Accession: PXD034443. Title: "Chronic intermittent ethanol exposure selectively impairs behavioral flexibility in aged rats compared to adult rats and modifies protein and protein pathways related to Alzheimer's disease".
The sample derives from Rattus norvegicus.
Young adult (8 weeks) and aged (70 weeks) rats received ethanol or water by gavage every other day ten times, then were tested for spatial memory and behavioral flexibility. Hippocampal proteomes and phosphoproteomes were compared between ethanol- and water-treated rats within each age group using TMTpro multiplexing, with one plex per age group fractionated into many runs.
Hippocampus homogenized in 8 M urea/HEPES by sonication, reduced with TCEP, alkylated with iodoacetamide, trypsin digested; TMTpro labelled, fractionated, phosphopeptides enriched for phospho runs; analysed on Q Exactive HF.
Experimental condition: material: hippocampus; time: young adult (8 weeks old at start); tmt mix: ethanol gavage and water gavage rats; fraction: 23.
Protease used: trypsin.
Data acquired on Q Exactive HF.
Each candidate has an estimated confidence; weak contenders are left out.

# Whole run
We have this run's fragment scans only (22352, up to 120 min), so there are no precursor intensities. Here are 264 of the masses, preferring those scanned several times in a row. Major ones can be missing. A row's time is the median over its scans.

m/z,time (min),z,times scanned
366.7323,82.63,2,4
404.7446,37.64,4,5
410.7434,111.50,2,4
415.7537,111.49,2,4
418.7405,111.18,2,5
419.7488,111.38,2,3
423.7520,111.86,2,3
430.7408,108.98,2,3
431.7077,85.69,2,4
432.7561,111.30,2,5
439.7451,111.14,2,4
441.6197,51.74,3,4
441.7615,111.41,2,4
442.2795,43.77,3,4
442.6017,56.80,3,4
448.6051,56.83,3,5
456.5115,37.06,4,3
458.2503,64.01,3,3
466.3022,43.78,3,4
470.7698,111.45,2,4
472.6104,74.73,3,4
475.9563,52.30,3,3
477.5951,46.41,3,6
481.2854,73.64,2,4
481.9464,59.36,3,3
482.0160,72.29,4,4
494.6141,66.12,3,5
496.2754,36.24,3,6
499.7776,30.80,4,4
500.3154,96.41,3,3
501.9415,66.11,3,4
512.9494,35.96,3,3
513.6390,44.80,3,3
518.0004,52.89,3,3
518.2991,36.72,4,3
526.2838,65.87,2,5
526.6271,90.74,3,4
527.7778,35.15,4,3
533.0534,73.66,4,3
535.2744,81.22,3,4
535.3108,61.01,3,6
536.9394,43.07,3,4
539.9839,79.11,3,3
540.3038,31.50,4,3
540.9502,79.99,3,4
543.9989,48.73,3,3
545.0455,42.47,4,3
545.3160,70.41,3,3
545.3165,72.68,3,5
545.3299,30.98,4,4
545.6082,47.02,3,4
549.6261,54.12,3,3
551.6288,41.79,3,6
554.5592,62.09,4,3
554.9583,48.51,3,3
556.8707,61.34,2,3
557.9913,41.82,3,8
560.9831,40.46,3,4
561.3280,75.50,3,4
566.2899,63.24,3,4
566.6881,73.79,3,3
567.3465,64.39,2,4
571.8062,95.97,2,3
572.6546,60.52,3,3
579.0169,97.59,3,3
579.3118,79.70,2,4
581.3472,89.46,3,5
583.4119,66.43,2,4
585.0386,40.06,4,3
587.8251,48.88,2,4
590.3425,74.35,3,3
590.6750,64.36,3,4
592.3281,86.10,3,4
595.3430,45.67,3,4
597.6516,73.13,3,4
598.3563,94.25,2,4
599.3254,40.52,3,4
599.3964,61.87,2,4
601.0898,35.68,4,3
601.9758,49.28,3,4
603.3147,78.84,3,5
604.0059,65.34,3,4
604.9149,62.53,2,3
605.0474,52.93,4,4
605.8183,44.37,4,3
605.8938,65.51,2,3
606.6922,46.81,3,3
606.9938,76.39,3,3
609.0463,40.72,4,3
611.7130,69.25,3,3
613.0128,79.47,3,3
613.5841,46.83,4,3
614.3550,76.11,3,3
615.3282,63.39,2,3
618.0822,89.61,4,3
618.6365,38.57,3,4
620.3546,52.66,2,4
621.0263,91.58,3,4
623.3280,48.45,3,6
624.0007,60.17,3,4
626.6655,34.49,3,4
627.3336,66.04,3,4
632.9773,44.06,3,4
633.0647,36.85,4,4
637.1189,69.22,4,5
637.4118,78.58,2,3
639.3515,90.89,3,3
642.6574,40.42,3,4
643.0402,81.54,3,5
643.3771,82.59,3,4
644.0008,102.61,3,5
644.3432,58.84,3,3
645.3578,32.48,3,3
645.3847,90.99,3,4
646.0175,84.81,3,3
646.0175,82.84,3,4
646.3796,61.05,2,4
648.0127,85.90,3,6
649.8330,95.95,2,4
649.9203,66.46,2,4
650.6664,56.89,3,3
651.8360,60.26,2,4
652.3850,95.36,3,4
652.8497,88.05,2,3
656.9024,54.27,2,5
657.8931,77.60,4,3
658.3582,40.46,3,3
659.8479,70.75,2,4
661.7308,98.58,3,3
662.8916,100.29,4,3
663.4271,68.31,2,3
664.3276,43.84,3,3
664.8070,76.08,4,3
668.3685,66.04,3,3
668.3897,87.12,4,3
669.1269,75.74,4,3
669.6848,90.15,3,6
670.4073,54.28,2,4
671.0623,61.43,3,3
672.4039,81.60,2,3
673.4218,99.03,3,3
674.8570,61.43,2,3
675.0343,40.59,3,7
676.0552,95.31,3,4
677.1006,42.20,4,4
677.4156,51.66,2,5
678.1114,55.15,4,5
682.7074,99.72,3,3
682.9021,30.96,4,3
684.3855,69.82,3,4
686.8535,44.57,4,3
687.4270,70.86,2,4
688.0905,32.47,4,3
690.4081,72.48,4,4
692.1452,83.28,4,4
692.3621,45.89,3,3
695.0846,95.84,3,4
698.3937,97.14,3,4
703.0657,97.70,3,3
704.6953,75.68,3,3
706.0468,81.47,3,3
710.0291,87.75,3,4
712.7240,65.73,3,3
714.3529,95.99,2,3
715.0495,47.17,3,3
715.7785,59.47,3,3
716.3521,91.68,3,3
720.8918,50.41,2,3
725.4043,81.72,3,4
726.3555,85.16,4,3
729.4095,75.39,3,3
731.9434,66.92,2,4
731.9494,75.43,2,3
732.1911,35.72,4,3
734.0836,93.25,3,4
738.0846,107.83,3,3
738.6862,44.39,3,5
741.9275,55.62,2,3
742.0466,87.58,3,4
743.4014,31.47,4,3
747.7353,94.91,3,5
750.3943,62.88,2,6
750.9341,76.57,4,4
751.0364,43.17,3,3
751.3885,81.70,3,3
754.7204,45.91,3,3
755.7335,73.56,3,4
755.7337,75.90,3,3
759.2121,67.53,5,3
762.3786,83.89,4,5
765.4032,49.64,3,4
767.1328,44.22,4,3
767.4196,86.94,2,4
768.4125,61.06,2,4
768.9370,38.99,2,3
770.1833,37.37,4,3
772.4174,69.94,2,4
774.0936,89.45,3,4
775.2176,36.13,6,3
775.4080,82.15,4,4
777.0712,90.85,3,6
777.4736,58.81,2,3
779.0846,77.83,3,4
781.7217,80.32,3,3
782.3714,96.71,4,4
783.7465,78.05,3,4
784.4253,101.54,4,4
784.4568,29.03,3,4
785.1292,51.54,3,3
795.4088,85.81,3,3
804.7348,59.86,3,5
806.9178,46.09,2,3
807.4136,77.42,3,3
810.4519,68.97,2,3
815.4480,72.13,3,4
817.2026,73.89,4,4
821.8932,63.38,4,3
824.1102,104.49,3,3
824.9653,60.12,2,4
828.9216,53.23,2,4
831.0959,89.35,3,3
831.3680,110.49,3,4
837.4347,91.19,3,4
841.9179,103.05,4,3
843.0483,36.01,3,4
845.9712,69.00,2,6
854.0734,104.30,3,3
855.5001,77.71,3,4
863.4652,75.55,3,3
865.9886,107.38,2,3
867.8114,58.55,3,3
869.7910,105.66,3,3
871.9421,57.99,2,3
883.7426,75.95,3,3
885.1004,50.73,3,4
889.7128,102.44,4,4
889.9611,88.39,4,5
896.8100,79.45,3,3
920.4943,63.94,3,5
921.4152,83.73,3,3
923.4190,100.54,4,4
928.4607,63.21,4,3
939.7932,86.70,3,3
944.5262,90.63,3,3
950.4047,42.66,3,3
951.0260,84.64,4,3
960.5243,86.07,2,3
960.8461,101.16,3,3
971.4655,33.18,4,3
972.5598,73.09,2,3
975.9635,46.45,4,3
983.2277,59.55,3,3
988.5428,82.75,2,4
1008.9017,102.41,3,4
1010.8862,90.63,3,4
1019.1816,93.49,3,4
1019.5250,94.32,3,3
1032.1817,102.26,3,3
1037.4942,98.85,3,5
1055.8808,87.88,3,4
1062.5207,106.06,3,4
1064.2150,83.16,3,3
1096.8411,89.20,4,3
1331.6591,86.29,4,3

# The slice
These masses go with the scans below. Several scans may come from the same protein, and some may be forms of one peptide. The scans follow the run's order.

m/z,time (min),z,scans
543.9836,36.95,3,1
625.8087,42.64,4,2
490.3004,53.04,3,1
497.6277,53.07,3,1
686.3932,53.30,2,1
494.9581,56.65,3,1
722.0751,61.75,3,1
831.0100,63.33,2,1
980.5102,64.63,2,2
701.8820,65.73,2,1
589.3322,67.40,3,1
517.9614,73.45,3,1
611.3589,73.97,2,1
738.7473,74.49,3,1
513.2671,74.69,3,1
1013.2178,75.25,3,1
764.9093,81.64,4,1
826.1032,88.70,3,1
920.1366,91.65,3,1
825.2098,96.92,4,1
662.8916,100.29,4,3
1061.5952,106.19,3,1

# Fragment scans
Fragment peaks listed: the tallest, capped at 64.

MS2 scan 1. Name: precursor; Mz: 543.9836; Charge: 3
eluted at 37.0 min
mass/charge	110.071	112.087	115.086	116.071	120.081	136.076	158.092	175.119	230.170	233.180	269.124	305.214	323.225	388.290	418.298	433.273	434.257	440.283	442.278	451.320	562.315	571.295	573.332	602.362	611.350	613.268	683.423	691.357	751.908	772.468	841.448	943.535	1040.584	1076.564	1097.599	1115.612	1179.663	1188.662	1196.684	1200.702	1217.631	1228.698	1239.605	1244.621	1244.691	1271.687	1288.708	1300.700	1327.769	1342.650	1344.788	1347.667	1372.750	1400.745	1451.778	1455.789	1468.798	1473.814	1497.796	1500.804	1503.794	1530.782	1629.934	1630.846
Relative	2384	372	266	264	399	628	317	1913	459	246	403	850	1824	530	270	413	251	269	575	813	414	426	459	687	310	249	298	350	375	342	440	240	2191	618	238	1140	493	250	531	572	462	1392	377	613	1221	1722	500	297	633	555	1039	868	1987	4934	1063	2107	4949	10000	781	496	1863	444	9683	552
Candidates:
1. (tmtpro)-ERPGNVASLVQR, confident
What each peak is: 112.09 (imm(R-NH3)) | 158.09 (y1-NH3) | 175.12 (y1) | 305.21 (whole tag) | 434.26 (b1) | 573.33 (b2-NH3) | 602.36 (y5) | 772.47 (y7) | 841.45 (b5-NH3) | 943.54 (y9) | 1040.58 (y10) | 1097.60 (b8-H2O) | 1115.61 (b8) | 1179.66 (y11-NH3) | 1196.68 (y11) | 1200.70 (a9) | 1228.70 (b9) | 1327.77 (b10) | 1629.93 (precursor)

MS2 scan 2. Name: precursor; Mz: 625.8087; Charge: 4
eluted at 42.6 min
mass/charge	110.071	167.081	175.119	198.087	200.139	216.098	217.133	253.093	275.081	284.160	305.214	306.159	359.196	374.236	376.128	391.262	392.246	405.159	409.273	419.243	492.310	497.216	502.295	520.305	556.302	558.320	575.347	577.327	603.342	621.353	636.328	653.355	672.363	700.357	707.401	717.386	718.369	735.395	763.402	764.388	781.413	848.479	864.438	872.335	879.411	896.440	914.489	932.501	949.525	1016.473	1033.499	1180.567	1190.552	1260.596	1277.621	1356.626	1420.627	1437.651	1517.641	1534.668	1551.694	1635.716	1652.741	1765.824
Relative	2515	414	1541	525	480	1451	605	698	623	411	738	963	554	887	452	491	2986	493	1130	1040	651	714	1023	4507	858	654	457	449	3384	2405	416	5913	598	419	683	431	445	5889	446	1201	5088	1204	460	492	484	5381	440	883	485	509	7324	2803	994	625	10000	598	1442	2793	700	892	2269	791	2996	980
Candidates:
1. (tmtpro)-SQTNLTNC(cam)PFHDQPHLMR, confident
What each peak is: 110.07 (imm(H)) | 175.12 (y1) | 198.09 (int. TN-H2O) | 216.10 (int. TN) | 253.09 (int. HD) | 275.08 (int. NC(cam)) | 305.21 (whole tag) | 306.16 (y2) | 376.13 (int. TNC(cam)) | 392.25 (b1) | 405.16 (int. C(cam)PF) | 419.24 (y3) | 492.31 (a2) | 497.22 (int. PFHD) | 502.30 (b2-H2O) | 520.31 (b2) | 556.30 (y4) | 603.34 (b3-H2O) | 621.35 (b3) | 636.33 (y5-NH3) | 653.36 (y5) | 707.40 (a4) | 717.39 (b4-H2O) | 718.37 (b4-NH3) | 735.40 (b4) | 764.39 (y6-NH3) | 781.41 (y6) | 848.48 (b5) | 879.41 (y7-NH3) | 896.44 (y7) | 932.50 (b6-NH3) | 949.53 (b6) | 1016.47 (y8-NH3) | 1033.50 (y8) | 1180.57 (y9) | 1260.60 (y10-NH3) | 1277.62 (y10) | 1420.63 (y11-NH3) | 1437.65 (y11) | 1534.67 (y12-NH3) | 1551.69 (y12) | 1635.72 (y13-NH3) | 1652.74 (y13) | 1765.82 (y14)

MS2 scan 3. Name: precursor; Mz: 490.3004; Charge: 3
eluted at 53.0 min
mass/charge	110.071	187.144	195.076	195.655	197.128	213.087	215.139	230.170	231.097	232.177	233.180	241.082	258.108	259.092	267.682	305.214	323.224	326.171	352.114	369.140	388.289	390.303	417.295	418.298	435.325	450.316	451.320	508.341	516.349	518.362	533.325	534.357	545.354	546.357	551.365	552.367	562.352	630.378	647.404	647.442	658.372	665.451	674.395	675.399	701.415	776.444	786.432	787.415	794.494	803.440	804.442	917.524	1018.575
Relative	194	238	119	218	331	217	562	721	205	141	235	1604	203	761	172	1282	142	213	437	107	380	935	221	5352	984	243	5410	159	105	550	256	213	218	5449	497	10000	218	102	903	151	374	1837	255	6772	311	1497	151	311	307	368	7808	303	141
Candidates:
1. (tmtpro)-LQEEITK(tmtpro), fairly confident
2. (tmtpro)-LQEELTK(tmtpro), doubtful
Mass alone cannot separate the I and L versions.
What each peak is (top candidate): 187.14 (int. IT-CO) | 197.13 (int. IT-H2O) | 215.14 (int. IT) | 231.10 (int. EE-CO) | 241.08 (int. EE-H2O) | 258.11 (int. QE) | 259.09 (int. EE) | 267.68 (y2-H2O 2+) | 305.21 (whole tag) | 390.30 (a1) | 418.30 (b1) | 451.32 (y1) | 518.36 (a2) | 534.36 (y2-H2O) | 546.36 (b2) | 552.37 (y2) | 647.40 (a3) | 647.44 (y3-H2O) | 658.37 (b3-NH3) | 665.45 (y3) | 675.40 (b3) | 776.44 (a4) | 786.43 (b4-H2O) | 787.42 (b4-NH3) | 794.49 (y4) | 804.44 (b4) | 917.52 (b5) | 1018.58 (b6)

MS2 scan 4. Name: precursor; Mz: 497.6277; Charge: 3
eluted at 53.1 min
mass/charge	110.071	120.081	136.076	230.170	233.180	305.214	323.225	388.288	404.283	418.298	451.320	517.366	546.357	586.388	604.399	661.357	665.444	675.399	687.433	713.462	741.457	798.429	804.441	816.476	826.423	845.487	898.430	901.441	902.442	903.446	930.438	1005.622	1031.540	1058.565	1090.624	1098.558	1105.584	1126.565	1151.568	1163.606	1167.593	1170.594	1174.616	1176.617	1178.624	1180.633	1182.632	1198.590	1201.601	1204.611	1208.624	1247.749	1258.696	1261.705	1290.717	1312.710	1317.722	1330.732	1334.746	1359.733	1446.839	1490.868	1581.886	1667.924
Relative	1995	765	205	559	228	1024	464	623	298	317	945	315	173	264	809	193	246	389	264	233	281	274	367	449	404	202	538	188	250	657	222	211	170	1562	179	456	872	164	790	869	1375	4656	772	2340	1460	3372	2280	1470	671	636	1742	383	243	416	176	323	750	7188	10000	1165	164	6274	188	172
Candidates:
1. (tmtpro)-LQEEITK(tmtpro) and a sodium ion in place of a proton (+21.982 Da), position not fixed by the fragments, tentative
What each peak is: 305.21 (whole tag) | 418.30 (b1) | 451.32 (y1) | 546.36 (b2) | 675.40 (b3) | 798.43 (a4) | 816.48 (y4) | 826.42 (b4) | 1490.87 (precursor)

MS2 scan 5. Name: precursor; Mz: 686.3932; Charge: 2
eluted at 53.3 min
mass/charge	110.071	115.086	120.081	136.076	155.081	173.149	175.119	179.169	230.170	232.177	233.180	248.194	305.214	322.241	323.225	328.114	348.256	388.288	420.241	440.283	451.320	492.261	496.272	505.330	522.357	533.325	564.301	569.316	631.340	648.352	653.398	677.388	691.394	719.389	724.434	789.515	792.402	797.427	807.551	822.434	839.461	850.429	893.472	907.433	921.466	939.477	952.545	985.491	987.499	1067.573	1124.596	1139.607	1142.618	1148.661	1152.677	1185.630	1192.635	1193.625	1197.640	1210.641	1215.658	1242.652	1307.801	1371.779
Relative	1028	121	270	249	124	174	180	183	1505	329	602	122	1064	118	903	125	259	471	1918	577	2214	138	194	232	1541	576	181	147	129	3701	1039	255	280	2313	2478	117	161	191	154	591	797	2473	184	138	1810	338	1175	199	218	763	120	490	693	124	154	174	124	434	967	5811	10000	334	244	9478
Candidates:
1. (tmtpro)-DLDAMAK(tmtpro), confident
What each peak is: 305.21 (whole tag) | 420.24 (b1) | 451.32 (y1) | 505.33 (a2) | 522.36 (y2) | 533.33 (b2) | 648.35 (b3) | 653.40 (y3) | 677.39 (precursor-H2O 2+) | 691.39 (a4) | 719.39 (b4) | 724.43 (y4) | 822.43 (y5-NH3) | 839.46 (y5) | 850.43 (b5) | 893.47 (a6) | 921.47 (b6) | 952.55 (y6) | 1371.78 (precursor)

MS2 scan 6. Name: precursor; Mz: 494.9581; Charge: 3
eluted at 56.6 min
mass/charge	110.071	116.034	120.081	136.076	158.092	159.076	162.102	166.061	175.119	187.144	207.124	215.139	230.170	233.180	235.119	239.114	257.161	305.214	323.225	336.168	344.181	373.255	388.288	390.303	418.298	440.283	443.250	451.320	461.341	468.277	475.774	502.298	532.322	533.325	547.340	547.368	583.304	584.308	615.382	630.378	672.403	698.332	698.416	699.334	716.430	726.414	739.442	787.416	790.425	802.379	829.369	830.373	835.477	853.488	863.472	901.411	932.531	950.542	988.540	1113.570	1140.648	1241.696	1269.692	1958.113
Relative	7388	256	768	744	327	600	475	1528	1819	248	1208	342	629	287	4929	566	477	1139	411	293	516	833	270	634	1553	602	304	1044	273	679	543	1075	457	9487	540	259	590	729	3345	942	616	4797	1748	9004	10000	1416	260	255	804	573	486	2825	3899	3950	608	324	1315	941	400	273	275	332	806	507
Candidates:
1. (tmtpro)-LDPHTLEVVR, confident
What each peak is: 110.07 (imm(H)) | 158.09 (y1-NH3) | 175.12 (y1) | 187.14 (int. TL-CO) | 207.12 (int. PH-CO) | 215.14 (int. TL) | 235.12 (int. PH) | 239.11 (int. HT) | 257.16 (y2-NH3) | 305.21 (whole tag) | 336.17 (int. PHT) | 344.18 (int. TLE) | 373.26 (y3) | 390.30 (a1) | 418.30 (b1) | 443.25 (int. TLEV) | 475.77 (y8 2+) | 502.30 (y4) | 533.33 (b2) | 615.38 (y5) | 630.38 (b3) | 698.42 (y6-H2O) | 716.43 (y6) | 835.48 (y7-H2O) | 853.49 (y7) | 932.53 (y8-H2O) | 950.54 (y8)

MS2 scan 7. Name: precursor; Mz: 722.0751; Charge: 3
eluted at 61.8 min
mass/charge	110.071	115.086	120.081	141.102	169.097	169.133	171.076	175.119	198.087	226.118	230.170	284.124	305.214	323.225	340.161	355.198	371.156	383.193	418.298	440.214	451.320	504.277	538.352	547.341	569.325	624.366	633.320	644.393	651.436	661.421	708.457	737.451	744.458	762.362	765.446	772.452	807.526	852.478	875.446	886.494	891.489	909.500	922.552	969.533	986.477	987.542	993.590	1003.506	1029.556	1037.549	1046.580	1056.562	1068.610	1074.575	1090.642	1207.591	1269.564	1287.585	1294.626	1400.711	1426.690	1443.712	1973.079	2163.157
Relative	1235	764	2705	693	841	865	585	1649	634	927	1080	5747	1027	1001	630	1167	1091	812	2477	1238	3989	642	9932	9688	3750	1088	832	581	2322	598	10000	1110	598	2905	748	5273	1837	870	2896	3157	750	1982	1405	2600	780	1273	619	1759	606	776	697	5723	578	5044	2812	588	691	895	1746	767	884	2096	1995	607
Candidates:
1. (tmtpro)-IEPQNTSPADVGISK(tmtpro), confident
What each peak is: 141.10 (int. PA-CO) | 169.10 (int. PA) | 226.12 (int. PQ) | 284.12 (int. PAD) | 305.21 (whole tag) | 340.16 (int. PQN) | 371.16 (int. SPAD) | 383.19 (int. PADV) | 418.30 (b1) | 440.21 (int. PADVG) | 451.32 (y1) | 538.35 (y2) | 547.34 (b2) | 644.39 (b3) | 651.44 (y3) | 708.46 (y4) | 744.46 (a4) | 772.45 (b4) | 807.53 (y5) | 886.49 (b5) | 922.55 (y6) | 969.53 (b6-H2O) | 987.54 (b6) | 993.59 (y7) | 1046.58 (a7) | 1056.56 (b7-H2O) | 1074.58 (b7) | 1090.64 (y8)

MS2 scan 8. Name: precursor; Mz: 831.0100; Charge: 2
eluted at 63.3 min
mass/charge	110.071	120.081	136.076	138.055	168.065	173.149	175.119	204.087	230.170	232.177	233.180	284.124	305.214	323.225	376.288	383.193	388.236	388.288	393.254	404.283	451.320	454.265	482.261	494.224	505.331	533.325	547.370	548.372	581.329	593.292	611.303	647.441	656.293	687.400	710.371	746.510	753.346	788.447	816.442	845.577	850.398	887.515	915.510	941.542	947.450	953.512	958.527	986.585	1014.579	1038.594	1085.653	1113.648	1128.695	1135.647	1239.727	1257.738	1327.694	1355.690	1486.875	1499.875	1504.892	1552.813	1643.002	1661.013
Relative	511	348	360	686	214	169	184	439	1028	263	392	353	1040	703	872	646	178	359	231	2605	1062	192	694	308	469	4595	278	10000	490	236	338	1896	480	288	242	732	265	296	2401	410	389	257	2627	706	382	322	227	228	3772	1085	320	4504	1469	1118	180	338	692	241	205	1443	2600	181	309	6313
Candidates:
1. (tmtpro)-VEPGEVVVPK(tmtpro), confident
What each peak is: 284.12 (int. EPG) | 305.21 (whole tag) | 376.29 (a1) | 383.19 (int. PGEV) | 404.28 (b1) | 451.32 (y1) | 482.26 (int. PGEVV) | 505.33 (a2) | 533.33 (b2) | 548.37 (y2) | 581.33 (int. PGEVVV) | 647.44 (y3) | 687.40 (b4) | 746.51 (y4) | 788.45 (a5) | 816.44 (b5) | 845.58 (y5) | 887.52 (a6) | 915.51 (b6) | 986.59 (a7) | 1014.58 (b7) | 1085.65 (a8) | 1113.65 (b8) | 1128.70 (y8) | 1239.73 (y9-H2O) | 1257.74 (y9) | 1661.01 (precursor)

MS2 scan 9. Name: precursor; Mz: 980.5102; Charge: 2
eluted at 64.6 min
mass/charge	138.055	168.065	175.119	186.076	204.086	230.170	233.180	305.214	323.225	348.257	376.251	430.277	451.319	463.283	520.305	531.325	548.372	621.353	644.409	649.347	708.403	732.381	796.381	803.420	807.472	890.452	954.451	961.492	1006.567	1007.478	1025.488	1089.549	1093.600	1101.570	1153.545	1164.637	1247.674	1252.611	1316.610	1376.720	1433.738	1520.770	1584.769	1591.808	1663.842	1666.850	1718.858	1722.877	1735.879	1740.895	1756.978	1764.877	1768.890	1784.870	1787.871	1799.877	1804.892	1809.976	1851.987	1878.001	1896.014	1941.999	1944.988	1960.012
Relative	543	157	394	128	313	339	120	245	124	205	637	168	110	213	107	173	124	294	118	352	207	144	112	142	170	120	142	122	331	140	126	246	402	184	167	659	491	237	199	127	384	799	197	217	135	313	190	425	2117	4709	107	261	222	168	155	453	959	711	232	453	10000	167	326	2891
Candidates:
1. (tmtpro)-ASGEM(ox)ASAQYITAALR, fairly confident
What each peak is: 175.12 (y1) | 305.21 (whole tag) | 348.26 (a1) | 376.25 (b1) | 430.28 (y4) | 463.28 (b2) | 520.31 (b3) | 531.33 (y5) | 621.35 (a4) | 644.41 (y6) | 649.35 (b4) | 732.38 (b5-CH4SO) | 796.38 (b5) | 803.42 (b6-CH4SO) | 807.47 (y7) | 890.45 (b7-CH4SO) | 954.45 (b7) | 961.49 (b8-CH4SO) | 1006.57 (y9) | 1007.48 (b8-H2O) | 1025.49 (b8) | 1089.55 (b9-CH4SO) | 1093.60 (y10) | 1153.55 (b9) | 1164.64 (y11) | 1247.67 (y12-CH4SO) | 1252.61 (b10-CH4SO) | 1316.61 (b10) | 1376.72 (y13-CH4SO) | 1433.74 (y14-CH4SO) | 1520.77 (y15-CH4SO) | 1584.77 (y15) | 1960.01 (precursor)

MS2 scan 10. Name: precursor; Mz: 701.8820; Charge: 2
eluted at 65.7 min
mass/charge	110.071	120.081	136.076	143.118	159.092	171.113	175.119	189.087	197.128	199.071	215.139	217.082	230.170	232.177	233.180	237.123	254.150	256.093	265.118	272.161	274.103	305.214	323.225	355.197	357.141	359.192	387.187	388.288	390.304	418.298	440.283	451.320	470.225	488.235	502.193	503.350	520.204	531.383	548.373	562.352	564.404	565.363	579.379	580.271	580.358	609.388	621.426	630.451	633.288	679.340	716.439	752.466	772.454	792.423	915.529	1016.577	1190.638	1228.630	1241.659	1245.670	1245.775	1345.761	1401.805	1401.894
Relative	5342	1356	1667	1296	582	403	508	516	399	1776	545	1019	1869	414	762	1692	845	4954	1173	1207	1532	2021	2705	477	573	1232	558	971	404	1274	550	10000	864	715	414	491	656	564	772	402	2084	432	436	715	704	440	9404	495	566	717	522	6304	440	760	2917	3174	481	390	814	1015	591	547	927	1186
Candidates:
1. DTGITYMGIK(tmtpro), confident
What each peak is: 136.08 (imm(Y)) | 143.12 (int. GI-CO) | 171.11 (int. GI) | 189.09 (a2) | 197.13 (int. IT-H2O) | 199.07 (b2-H2O) | 215.14 (int. IT) | 217.08 (b2) | 237.12 (int. TY-CO) | 254.15 (int. TGI-H2O) | 256.09 (b3-H2O) | 265.12 (int. TY) | 272.16 (int. TGI) | 274.10 (b3) | 305.21 (whole tag) | 359.19 (a4) | 387.19 (b4) | 451.32 (y1) | 470.23 (b5-H2O) | 488.24 (b5) | 564.40 (y2) | 621.43 (y3) | 633.29 (b6-H2O) | 752.47 (y4) | 915.53 (y5) | 1016.58 (y6)

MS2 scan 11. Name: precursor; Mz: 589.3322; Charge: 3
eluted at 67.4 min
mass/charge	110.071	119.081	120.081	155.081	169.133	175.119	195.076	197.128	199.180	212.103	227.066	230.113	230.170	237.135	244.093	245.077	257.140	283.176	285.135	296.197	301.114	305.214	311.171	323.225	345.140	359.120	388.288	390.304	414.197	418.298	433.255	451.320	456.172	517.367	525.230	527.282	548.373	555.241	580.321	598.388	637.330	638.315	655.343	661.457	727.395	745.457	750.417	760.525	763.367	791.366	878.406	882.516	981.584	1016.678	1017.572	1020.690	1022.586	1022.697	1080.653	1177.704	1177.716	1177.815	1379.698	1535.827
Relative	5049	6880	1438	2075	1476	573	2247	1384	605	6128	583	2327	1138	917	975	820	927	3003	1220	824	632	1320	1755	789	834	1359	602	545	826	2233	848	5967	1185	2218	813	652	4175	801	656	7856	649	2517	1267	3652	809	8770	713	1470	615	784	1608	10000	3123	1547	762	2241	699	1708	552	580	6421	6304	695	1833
Candidates: unassigned

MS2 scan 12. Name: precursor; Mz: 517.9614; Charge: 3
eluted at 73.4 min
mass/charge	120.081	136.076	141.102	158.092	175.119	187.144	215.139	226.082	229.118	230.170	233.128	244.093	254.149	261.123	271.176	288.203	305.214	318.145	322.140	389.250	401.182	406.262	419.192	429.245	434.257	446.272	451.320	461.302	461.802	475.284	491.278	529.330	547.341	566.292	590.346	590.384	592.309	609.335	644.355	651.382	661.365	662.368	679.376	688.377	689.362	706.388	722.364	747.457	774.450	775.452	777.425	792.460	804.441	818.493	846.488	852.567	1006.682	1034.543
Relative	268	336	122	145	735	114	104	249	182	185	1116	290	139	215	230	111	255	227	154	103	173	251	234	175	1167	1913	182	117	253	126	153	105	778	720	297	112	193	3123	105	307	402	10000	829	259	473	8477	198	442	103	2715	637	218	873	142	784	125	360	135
Candidates:
1. (tmtpro)-ELDLAPYGTLR, confident
What each peak is: 136.08 (imm(Y)) | 158.09 (y1-NH3) | 175.12 (y1) | 187.14 (int. TL-CO) | 215.14 (int. TL) | 229.12 (int. LD) | 233.13 (int. PY-CO) | 261.12 (int. PY) | 271.18 (y2-NH3) | 288.20 (y2) | 305.21 (whole tag) | 318.15 (int. PYG) | 322.14 (int. YGT) | 389.25 (y3) | 406.26 (a1) | 419.19 (int. PYGT) | 429.25 (y4-NH3) | 434.26 (b1) | 446.27 (y4) | 529.33 (b2-H2O) | 547.34 (b2) | 592.31 (y5-NH3) | 609.34 (y5) | 644.36 (b3-H2O) | 662.37 (b3) | 688.38 (y6-H2O) | 689.36 (y6-NH3) | 706.39 (y6) | 747.46 (a4) | 775.45 (b4) | 777.43 (y7) | 818.49 (a5) | 846.49 (b5)

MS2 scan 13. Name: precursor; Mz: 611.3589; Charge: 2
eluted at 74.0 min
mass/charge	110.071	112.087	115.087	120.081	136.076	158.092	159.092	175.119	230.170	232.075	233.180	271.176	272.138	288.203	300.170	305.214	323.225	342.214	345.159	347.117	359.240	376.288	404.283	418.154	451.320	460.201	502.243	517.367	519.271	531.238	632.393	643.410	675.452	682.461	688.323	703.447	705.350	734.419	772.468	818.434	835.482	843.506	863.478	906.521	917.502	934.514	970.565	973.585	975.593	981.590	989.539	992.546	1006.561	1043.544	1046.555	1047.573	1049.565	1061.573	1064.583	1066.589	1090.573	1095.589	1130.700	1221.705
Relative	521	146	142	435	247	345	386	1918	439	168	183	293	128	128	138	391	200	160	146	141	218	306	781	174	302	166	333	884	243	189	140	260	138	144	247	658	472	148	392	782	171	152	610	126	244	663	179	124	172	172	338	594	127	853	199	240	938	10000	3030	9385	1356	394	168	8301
Candidates:
1. (tmtpro)-VLWC(cam)ALR, confident
What each peak is: 112.09 (imm(R-NH3)) | 158.09 (y1-NH3) | 159.09 (imm(W)) | 175.12 (y1) | 271.18 (y2-NH3) | 288.20 (y2) | 305.21 (whole tag) | 342.21 (y3-NH3) | 359.24 (y3) | 376.29 (a1) | 404.28 (b1) | 502.24 (y4-NH3) | 517.37 (b2) | 519.27 (y4) | 675.45 (a3) | 688.32 (y5-NH3) | 703.45 (b3) | 705.35 (y5) | 818.43 (y6) | 835.48 (a4) | 863.48 (b4) | 906.52 (a5) | 934.51 (b5) | 1221.71 (precursor)

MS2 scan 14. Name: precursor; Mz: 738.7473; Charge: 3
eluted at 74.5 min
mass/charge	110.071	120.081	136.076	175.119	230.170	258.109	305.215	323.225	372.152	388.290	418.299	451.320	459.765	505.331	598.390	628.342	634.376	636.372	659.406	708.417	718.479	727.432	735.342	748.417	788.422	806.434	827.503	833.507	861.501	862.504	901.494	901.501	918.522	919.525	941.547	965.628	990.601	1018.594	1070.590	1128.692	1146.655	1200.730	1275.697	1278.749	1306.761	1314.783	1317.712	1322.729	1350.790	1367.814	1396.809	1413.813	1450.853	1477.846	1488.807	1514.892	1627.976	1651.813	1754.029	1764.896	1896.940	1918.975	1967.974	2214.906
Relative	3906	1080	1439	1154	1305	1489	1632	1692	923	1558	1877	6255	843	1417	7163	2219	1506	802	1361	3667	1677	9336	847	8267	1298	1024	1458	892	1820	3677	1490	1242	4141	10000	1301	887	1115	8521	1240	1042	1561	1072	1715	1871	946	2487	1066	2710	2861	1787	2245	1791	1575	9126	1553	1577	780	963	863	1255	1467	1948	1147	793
Candidates:
1. (tmtpro)-LSENLGVQENVEFK(tmtpro), confident
What each peak is: 120.08 (imm(F)) | 305.22 (whole tag) | 372.15 (int. QEN) | 418.30 (b1) | 451.32 (y1) | 505.33 (b2) | 598.39 (y2) | 634.38 (b3) | 727.43 (y3) | 748.42 (b4) | 833.51 (a5) | 861.50 (b5) | 901.49 (b6-NH3) | 918.52 (b6)

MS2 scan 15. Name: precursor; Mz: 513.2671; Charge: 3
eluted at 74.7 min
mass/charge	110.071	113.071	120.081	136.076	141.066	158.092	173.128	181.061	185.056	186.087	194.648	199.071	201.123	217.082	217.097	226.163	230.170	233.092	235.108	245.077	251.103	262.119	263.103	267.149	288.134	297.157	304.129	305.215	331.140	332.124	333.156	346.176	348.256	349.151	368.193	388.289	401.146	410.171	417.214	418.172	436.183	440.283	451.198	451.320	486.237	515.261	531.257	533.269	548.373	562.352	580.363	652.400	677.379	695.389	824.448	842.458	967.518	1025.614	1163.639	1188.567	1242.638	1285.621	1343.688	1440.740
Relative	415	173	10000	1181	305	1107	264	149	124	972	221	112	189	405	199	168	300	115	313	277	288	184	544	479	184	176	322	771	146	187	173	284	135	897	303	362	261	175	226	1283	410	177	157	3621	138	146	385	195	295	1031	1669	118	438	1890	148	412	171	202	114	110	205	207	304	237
Candidates:
1. NAYSIFFDEK(tmtpro), confident
What each peak is: 120.08 (imm(F)) | 136.08 (imm(Y)) | 158.09 (a2) | 173.13 (int. SI-CO) | 186.09 (b2) | 201.12 (int. SI) | 217.08 (int. DE-CO) | 226.16 (y1 2+) | 233.09 (int. YS-H2O) | 235.11 (int. AY) | 245.08 (int. DE) | 251.10 (int. YS) | 263.10 (int. FD) | 305.22 (whole tag) | 331.14 (b3-H2O) | 332.12 (b3-NH3) | 349.15 (b3) | 410.17 (int. FFD) | 418.17 (b4-H2O) | 436.18 (b4) | 451.32 (y1) | 531.26 (b5-H2O) | 562.35 (y2-H2O) | 580.36 (y2) | 677.38 (y3-H2O) | 695.39 (y3) | 824.45 (y4-H2O) | 842.46 (y4)

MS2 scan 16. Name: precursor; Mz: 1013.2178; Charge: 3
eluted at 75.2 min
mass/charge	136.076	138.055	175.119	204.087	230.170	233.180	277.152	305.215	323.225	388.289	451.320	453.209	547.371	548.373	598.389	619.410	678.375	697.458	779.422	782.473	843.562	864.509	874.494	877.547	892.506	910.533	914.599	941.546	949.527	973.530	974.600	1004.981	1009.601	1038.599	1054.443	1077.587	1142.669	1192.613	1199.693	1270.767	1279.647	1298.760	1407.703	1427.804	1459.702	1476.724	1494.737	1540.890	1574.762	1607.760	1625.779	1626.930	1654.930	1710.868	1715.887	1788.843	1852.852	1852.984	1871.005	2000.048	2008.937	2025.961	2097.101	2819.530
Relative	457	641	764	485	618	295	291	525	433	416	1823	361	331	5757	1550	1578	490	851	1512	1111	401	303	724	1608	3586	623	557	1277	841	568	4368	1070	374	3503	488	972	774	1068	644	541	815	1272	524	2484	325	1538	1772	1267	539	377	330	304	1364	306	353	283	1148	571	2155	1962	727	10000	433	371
Candidates:
1. (tmtpro)-EK(tmtpro)FEGVELNTDEPPM(ox)VFK(tmtpro), confident
What each peak is: 305.22 (whole tag) | 451.32 (y1) | 598.39 (y2) | 697.46 (y3) | 877.55 (y5-CH4SO) | 941.55 (y5) | 974.60 (y6-CH4SO) | 1038.60 (y6) | 1142.67 (b4) | 1199.69 (b5) | 1270.77 (a6) | 1298.76 (b6) | 1427.80 (b7) | 1540.89 (b8) | 1626.93 (a9) | 1654.93 (b9) | 1852.98 (b11-H2O) | 1871.01 (b11) | 2000.05 (b12) | 2097.10 (b13)

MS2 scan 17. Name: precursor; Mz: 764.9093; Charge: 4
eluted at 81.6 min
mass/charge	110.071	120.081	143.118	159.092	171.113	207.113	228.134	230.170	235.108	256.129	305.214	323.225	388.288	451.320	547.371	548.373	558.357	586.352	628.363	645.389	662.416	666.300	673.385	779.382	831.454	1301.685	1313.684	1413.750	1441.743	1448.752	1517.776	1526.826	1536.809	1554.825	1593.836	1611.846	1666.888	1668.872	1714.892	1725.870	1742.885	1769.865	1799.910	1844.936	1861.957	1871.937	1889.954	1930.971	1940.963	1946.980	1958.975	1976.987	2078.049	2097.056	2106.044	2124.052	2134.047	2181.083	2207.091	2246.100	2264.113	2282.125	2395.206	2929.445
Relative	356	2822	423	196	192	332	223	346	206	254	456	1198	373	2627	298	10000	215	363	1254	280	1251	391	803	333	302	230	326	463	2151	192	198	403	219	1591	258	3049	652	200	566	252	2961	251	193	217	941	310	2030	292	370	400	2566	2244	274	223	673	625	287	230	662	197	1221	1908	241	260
Candidates:
1. (tmtpro)-PGTWSHITEQIGMFSFTGLNPK(tmtpro), confident
What each peak is: 110.07 (imm(H)) | 120.08 (imm(F)) | 143.12 (int. IG-CO) | 159.09 (imm(W)) | 171.11 (int. IG) | 207.11 (int. FS-CO) | 228.13 (int. LN) | 235.11 (int. FS) | 305.21 (whole tag) | 451.32 (y1) | 548.37 (y2) | 645.39 (y3-NH3) | 662.42 (y3) | 1313.68 (b9) | 1413.75 (a10) | 1441.74 (b10) | 1526.83 (a11) | 1536.81 (b11-H2O) | 1554.83 (b11) | 1593.84 (b12-H2O) | 1611.85 (b12) | 1714.89 (a13) | 1725.87 (b13-NH3) | 1742.89 (b13) | 1861.96 (a14) | 1871.94 (b14-H2O) | 1889.95 (b14) | 1958.98 (b15-H2O) | 1976.99 (b15) | 2106.04 (b16-H2O) | 2124.05 (b16) | 2207.09 (b17-H2O) | 2264.11 (b18-H2O) | 2282.13 (b18) | 2395.21 (b19)

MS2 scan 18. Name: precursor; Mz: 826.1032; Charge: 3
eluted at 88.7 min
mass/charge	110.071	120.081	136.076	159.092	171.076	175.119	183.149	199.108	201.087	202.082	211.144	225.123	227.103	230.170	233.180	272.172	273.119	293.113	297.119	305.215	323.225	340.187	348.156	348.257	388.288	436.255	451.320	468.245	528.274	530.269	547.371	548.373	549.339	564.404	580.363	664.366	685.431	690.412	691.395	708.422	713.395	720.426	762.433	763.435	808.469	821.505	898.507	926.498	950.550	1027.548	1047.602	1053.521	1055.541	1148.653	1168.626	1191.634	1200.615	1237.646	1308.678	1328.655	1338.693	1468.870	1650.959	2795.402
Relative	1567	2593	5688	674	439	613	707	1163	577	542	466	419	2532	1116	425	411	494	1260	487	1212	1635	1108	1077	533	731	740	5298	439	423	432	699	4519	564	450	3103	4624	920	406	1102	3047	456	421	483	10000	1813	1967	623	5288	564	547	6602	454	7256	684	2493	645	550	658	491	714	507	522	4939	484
Candidates:
1. (tmtpro)-MLDVYELC(cam)TPELQEK(tmtpro), confident
What each peak is: 136.08 (imm(Y)) | 199.11 (int. TP) | 227.10 (int. PE) | 293.11 (int. YE) | 305.22 (whole tag) | 340.19 (int. PEL) | 436.26 (b1) | 451.32 (y1) | 468.25 (int. PELQ) | 549.34 (b2) | 580.36 (y2) | 664.37 (b3) | 690.41 (y3-H2O) | 691.40 (y3-NH3) | 708.42 (y3) | 763.44 (b4) | 821.51 (y4) | 898.51 (a5) | 926.50 (b5) | 950.55 (y5) | 1027.55 (a6) | 1047.60 (y6) | 1055.54 (b6) | 1148.65 (y7) | 1168.63 (b7) | 1308.68 (y8) | 1328.66 (b8)

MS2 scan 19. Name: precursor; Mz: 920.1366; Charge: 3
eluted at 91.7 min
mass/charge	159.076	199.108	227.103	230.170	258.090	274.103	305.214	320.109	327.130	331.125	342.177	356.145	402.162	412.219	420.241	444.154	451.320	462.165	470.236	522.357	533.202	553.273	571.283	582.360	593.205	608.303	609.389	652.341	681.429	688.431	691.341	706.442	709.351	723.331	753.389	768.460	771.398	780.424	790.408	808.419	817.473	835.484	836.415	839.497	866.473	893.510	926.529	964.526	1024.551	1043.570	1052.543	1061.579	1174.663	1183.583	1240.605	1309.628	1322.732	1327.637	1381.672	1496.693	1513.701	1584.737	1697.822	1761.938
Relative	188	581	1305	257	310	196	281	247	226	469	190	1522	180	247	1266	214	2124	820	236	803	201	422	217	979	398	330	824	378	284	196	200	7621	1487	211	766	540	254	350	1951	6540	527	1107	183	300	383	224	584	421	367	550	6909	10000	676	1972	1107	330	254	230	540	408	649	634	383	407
Candidates:
1. (tmtpro)-N(deam)GMTVLMMGSADALPEEPSAK(tmtpro), confident
What each peak is: 159.08 (int. SA) | 199.11 (int. PE-CO) | 227.10 (int. PE) | 274.10 (int. SAD) | 305.21 (whole tag) | 320.11 (int. MMG) | 331.13 (int. GSAD) | 356.15 (int. PEE) | 420.24 (b1) | 451.32 (y1) | 522.36 (y2) | 608.30 (b3) | 609.39 (y3) | 688.43 (y4-H2O) | 691.34 (b4-H2O) | 706.44 (y4) | 709.35 (b4) | 780.42 (a5) | 790.41 (b5-H2O) | 808.42 (b5) | 817.47 (y5-H2O) | 835.48 (y5) | 964.53 (y6) | 1024.55 (a7) | 1043.57 (y7-H2O) | 1052.54 (b7) | 1061.58 (y7) | 1174.66 (y8) | 1183.58 (b8) | 1240.61 (b9) | 1309.63 (b10-H2O) | 1327.64 (b10) | 1513.70 (b12) | 1584.74 (b13) | 1697.82 (b14)

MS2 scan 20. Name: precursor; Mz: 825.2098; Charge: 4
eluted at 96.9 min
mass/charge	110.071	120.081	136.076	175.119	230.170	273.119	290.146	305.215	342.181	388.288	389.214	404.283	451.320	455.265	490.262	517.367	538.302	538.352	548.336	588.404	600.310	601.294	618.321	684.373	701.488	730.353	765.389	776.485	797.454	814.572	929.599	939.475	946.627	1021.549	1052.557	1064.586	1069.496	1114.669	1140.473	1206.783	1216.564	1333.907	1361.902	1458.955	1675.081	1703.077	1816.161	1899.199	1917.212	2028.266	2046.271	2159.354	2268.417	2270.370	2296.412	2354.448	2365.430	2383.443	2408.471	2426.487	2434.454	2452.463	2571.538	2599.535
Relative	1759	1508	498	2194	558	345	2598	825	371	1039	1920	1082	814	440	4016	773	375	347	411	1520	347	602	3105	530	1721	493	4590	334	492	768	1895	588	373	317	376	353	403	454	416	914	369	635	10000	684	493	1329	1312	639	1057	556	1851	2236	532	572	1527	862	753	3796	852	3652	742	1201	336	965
Candidates:
1. (tmtpro)-VLALLDK(tmtpro)PPFLTQLHSC(triox)FQTVDR, fairly confident
What each peak is: 110.07 (imm(H)) | 120.08 (imm(F)) | 175.12 (y1) | 273.12 (y2-NH3) | 290.15 (y2) | 305.22 (whole tag) | 342.18 (int. PPF) | 389.21 (y3) | 404.28 (b1) | 455.27 (int. PPFL) | 490.26 (y4) | 517.37 (b2) | 548.34 (int. DK(tmtpro)) | 588.40 (b3) | 600.31 (y5-H2O) | 601.29 (y5-NH3) | 618.32 (y5) | 684.37 (int. PPFLTQ) | 701.49 (b4) | 765.39 (y6) | 814.57 (b5) | 929.60 (b6) | 1140.47 (y9) | 1333.91 (a7) | 1361.90 (b7) | 1458.96 (b8) | 1675.08 (a10) | 1703.08 (b10) | 1816.16 (b11) | 1899.20 (b12-H2O) | 1917.21 (b12) | 2365.43 (b16-NH3)

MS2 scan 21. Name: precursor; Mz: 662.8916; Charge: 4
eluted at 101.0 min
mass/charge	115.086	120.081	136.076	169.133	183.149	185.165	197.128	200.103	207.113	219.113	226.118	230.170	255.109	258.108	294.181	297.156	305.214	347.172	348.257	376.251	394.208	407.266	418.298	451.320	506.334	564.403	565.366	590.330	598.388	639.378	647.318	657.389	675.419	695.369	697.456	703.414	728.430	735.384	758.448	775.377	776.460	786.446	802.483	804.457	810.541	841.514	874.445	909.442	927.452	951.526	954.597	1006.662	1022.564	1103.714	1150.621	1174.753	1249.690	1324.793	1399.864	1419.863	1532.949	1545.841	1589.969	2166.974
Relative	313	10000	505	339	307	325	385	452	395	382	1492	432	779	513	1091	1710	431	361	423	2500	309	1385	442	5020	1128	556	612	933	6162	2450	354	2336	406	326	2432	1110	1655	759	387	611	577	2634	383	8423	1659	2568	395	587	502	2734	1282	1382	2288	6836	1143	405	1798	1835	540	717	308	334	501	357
Candidates:
1. (tmtpro)-APPSFFAQVPQAPPVLVFK(tmtpro), confident
What each peak is: 120.08 (imm(F)) | 169.13 (int. VP-CO) | 197.13 (int. VP) | 200.10 (int. AQ) | 219.11 (int. FA) | 226.12 (int. PQ) | 294.18 (int. PPV) | 297.16 (int. PQA) | 305.21 (whole tag) | 347.17 (int. FAQ) | 348.26 (a1) | 376.25 (b1) | 394.21 (int. PQAP) | 407.27 (int. PPVL) | 451.32 (y1) | 506.33 (int. PPVLV) | 590.33 (int. PQAPPV) | 598.39 (y2) | 639.38 (b4-H2O) | 647.32 (int. PPSFFA) | 657.39 (b4) | 697.46 (y3) | 776.46 (a5) | 786.45 (b5-H2O) | 804.46 (b5) | 810.54 (y4) | 951.53 (b6) | 1006.66 (y6) | 1022.56 (b7) | 1103.71 (y7) | 1150.62 (b8) | 1174.75 (y8) | 1249.69 (b9) | 1399.86 (y10) | 1545.84 (b12)

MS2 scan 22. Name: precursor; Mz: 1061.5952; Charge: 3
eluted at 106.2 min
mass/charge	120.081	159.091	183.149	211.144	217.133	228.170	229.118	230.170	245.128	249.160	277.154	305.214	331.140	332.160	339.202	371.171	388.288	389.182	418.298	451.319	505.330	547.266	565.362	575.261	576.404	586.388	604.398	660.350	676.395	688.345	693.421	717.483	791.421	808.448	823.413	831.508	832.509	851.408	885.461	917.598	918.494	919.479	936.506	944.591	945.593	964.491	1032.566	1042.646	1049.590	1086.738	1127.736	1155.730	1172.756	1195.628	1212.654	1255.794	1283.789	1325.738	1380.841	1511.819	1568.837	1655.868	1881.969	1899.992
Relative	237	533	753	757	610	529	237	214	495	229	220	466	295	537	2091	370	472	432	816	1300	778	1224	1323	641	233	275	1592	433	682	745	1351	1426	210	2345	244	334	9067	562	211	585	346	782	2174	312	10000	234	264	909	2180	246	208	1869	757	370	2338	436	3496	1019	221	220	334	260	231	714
Candidates:
1. (tmtpro)-LSVLDLPLQPFSGWLYLQDQNK(tmtpro), confident
What each peak is: 120.08 (imm(F)) | 159.09 (imm(W)) | 183.15 (int. LP-CO) | 211.14 (int. LP) | 217.13 (int. PF-CO) | 229.12 (int. LD) | 245.13 (int. PF) | 249.16 (int. LY-CO) | 277.15 (int. LY) | 305.21 (whole tag) | 331.14 (int. SGW) | 332.16 (int. PFS) | 339.20 (int. PLQ) | 389.18 (int. PFSG) | 418.30 (b1) | 451.32 (y1) | 505.33 (b2) | 565.36 (y2) | 575.26 (int. PFSGW) | 576.40 (a3) | 586.39 (b3-H2O) | 604.40 (b3) | 676.40 (y3-NH3) | 688.35 (int. PFSGWL) | 693.42 (y3) | 717.48 (b4) | 791.42 (y4-NH3) | 808.45 (y4) | 832.51 (b5) | 917.60 (a6) | 918.49 (y5-H2O) | 919.48 (y5-NH3) | 936.51 (y5) | 945.59 (b6) | 1032.57 (y6-NH3) | 1042.65 (b7) | 1049.59 (y6) | 1127.74 (a8) | 1155.73 (b8) | 1195.63 (y7-NH3) | 1212.65 (y7) | 1255.79 (a9) | 1283.79 (b9) | 1325.74 (y8) | 1380.84 (b10) | 1511.82 (y9) | 1568.84 (y10) | 1655.87 (y11) | 1881.97 (y13-H2O) | 1899.99 (y13)

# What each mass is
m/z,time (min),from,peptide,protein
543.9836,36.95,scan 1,(tmtpro)-ERPGNVASLVQR,Cd2ap
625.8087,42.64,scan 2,(tmtpro)-SQTNLTNC(cam)PFHDQPHLMR,Cst3
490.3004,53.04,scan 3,(tmtpro)-LQEEITK(tmtpro),Usp14
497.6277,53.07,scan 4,(tmtpro)-LQEEITK(tmtpro) with a sodium ion in place of a proton (+21.982 Da); the site is not settled (only a guess),"Usp14, if the peptide is right"
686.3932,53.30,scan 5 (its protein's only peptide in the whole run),(tmtpro)-DLDAMAK(tmtpro),Surf4 (rests on one peptide)
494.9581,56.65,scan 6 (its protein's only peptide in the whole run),(tmtpro)-LDPHTLEVVR,Olfm2 (rests on one peptide)
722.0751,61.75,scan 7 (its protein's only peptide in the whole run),(tmtpro)-IEPQNTSPADVGISK(tmtpro),Erbin (rests on one peptide)
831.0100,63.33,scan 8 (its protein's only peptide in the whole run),(tmtpro)-VEPGEVVVPK(tmtpro),Parp1 (rests on one peptide)
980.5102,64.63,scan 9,(tmtpro)-ASGEM(ox)ASAQYITAALR,Usp14
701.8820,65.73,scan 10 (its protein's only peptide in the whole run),DTGITYMGIK(tmtpro),Dusp3 (rests on one peptide)
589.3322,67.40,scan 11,not assigned,-
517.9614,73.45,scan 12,(tmtpro)-ELDLAPYGTLR,Syt12
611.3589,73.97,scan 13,(tmtpro)-VLWC(cam)ALR,Alg11
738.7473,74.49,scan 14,(tmtpro)-LSENLGVQENVEFK(tmtpro),Alg11
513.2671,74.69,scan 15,NAYSIFFDEK(tmtpro),Syt12
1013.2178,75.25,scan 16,(tmtpro)-EK(tmtpro)FEGVELNTDEPPM(ox)VFK(tmtpro),Usp14
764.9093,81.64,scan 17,(tmtpro)-PGTWSHITEQIGMFSFTGLNPK(tmtpro),Got1
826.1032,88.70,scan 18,(tmtpro)-MLDVYELC(cam)TPELQEK(tmtpro),Usp14
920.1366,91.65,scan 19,(tmtpro)-N(deam)GMTVLMMGSADALPEEPSAK(tmtpro),Usp14
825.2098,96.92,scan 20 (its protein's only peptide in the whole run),(tmtpro)-VLALLDK(tmtpro)PPFLTQLHSC(triox)FQTVDR,Prkca (rests on one peptide)
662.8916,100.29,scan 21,(tmtpro)-APPSFFAQVPQAPPVLVFK(tmtpro),Got1
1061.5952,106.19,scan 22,(tmtpro)-LSVLDLPLQPFSGWLYLQDQNK(tmtpro),Syt12

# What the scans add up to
- Scans 3, 9, 16, 18 and 19: 5 peptides of Ubiquitin carboxyl-terminal hydrolase (Usp14, Q5U2N2). These scans cover residues 13-30, 65-85, 142-157, 294-300 and 352-366 of its 493 residues. Scan 4 may belong here too.
- Scans 12, 15 and 22: 3 peptides of Synaptotagmin-12 (Syt12, P97610). These scans cover residues 119-129, 211-220 and 258-279 of its 421 residues.
- Scans 13 and 14: 2 peptides of GDP-Man:Man(3)GlcNAc(2)-PP-Dol alpha-1,2-mannosyltransferase (Alg11, A6IW88). These scans cover residues 81-87 and 360-373 of its 492 residues.
- Scans 17 and 21: 2 peptides of Aspartate aminotransferase, cytoplasmic (Got1, P13221). These scans cover residues 2-20 and 348-369 of its 413 residues.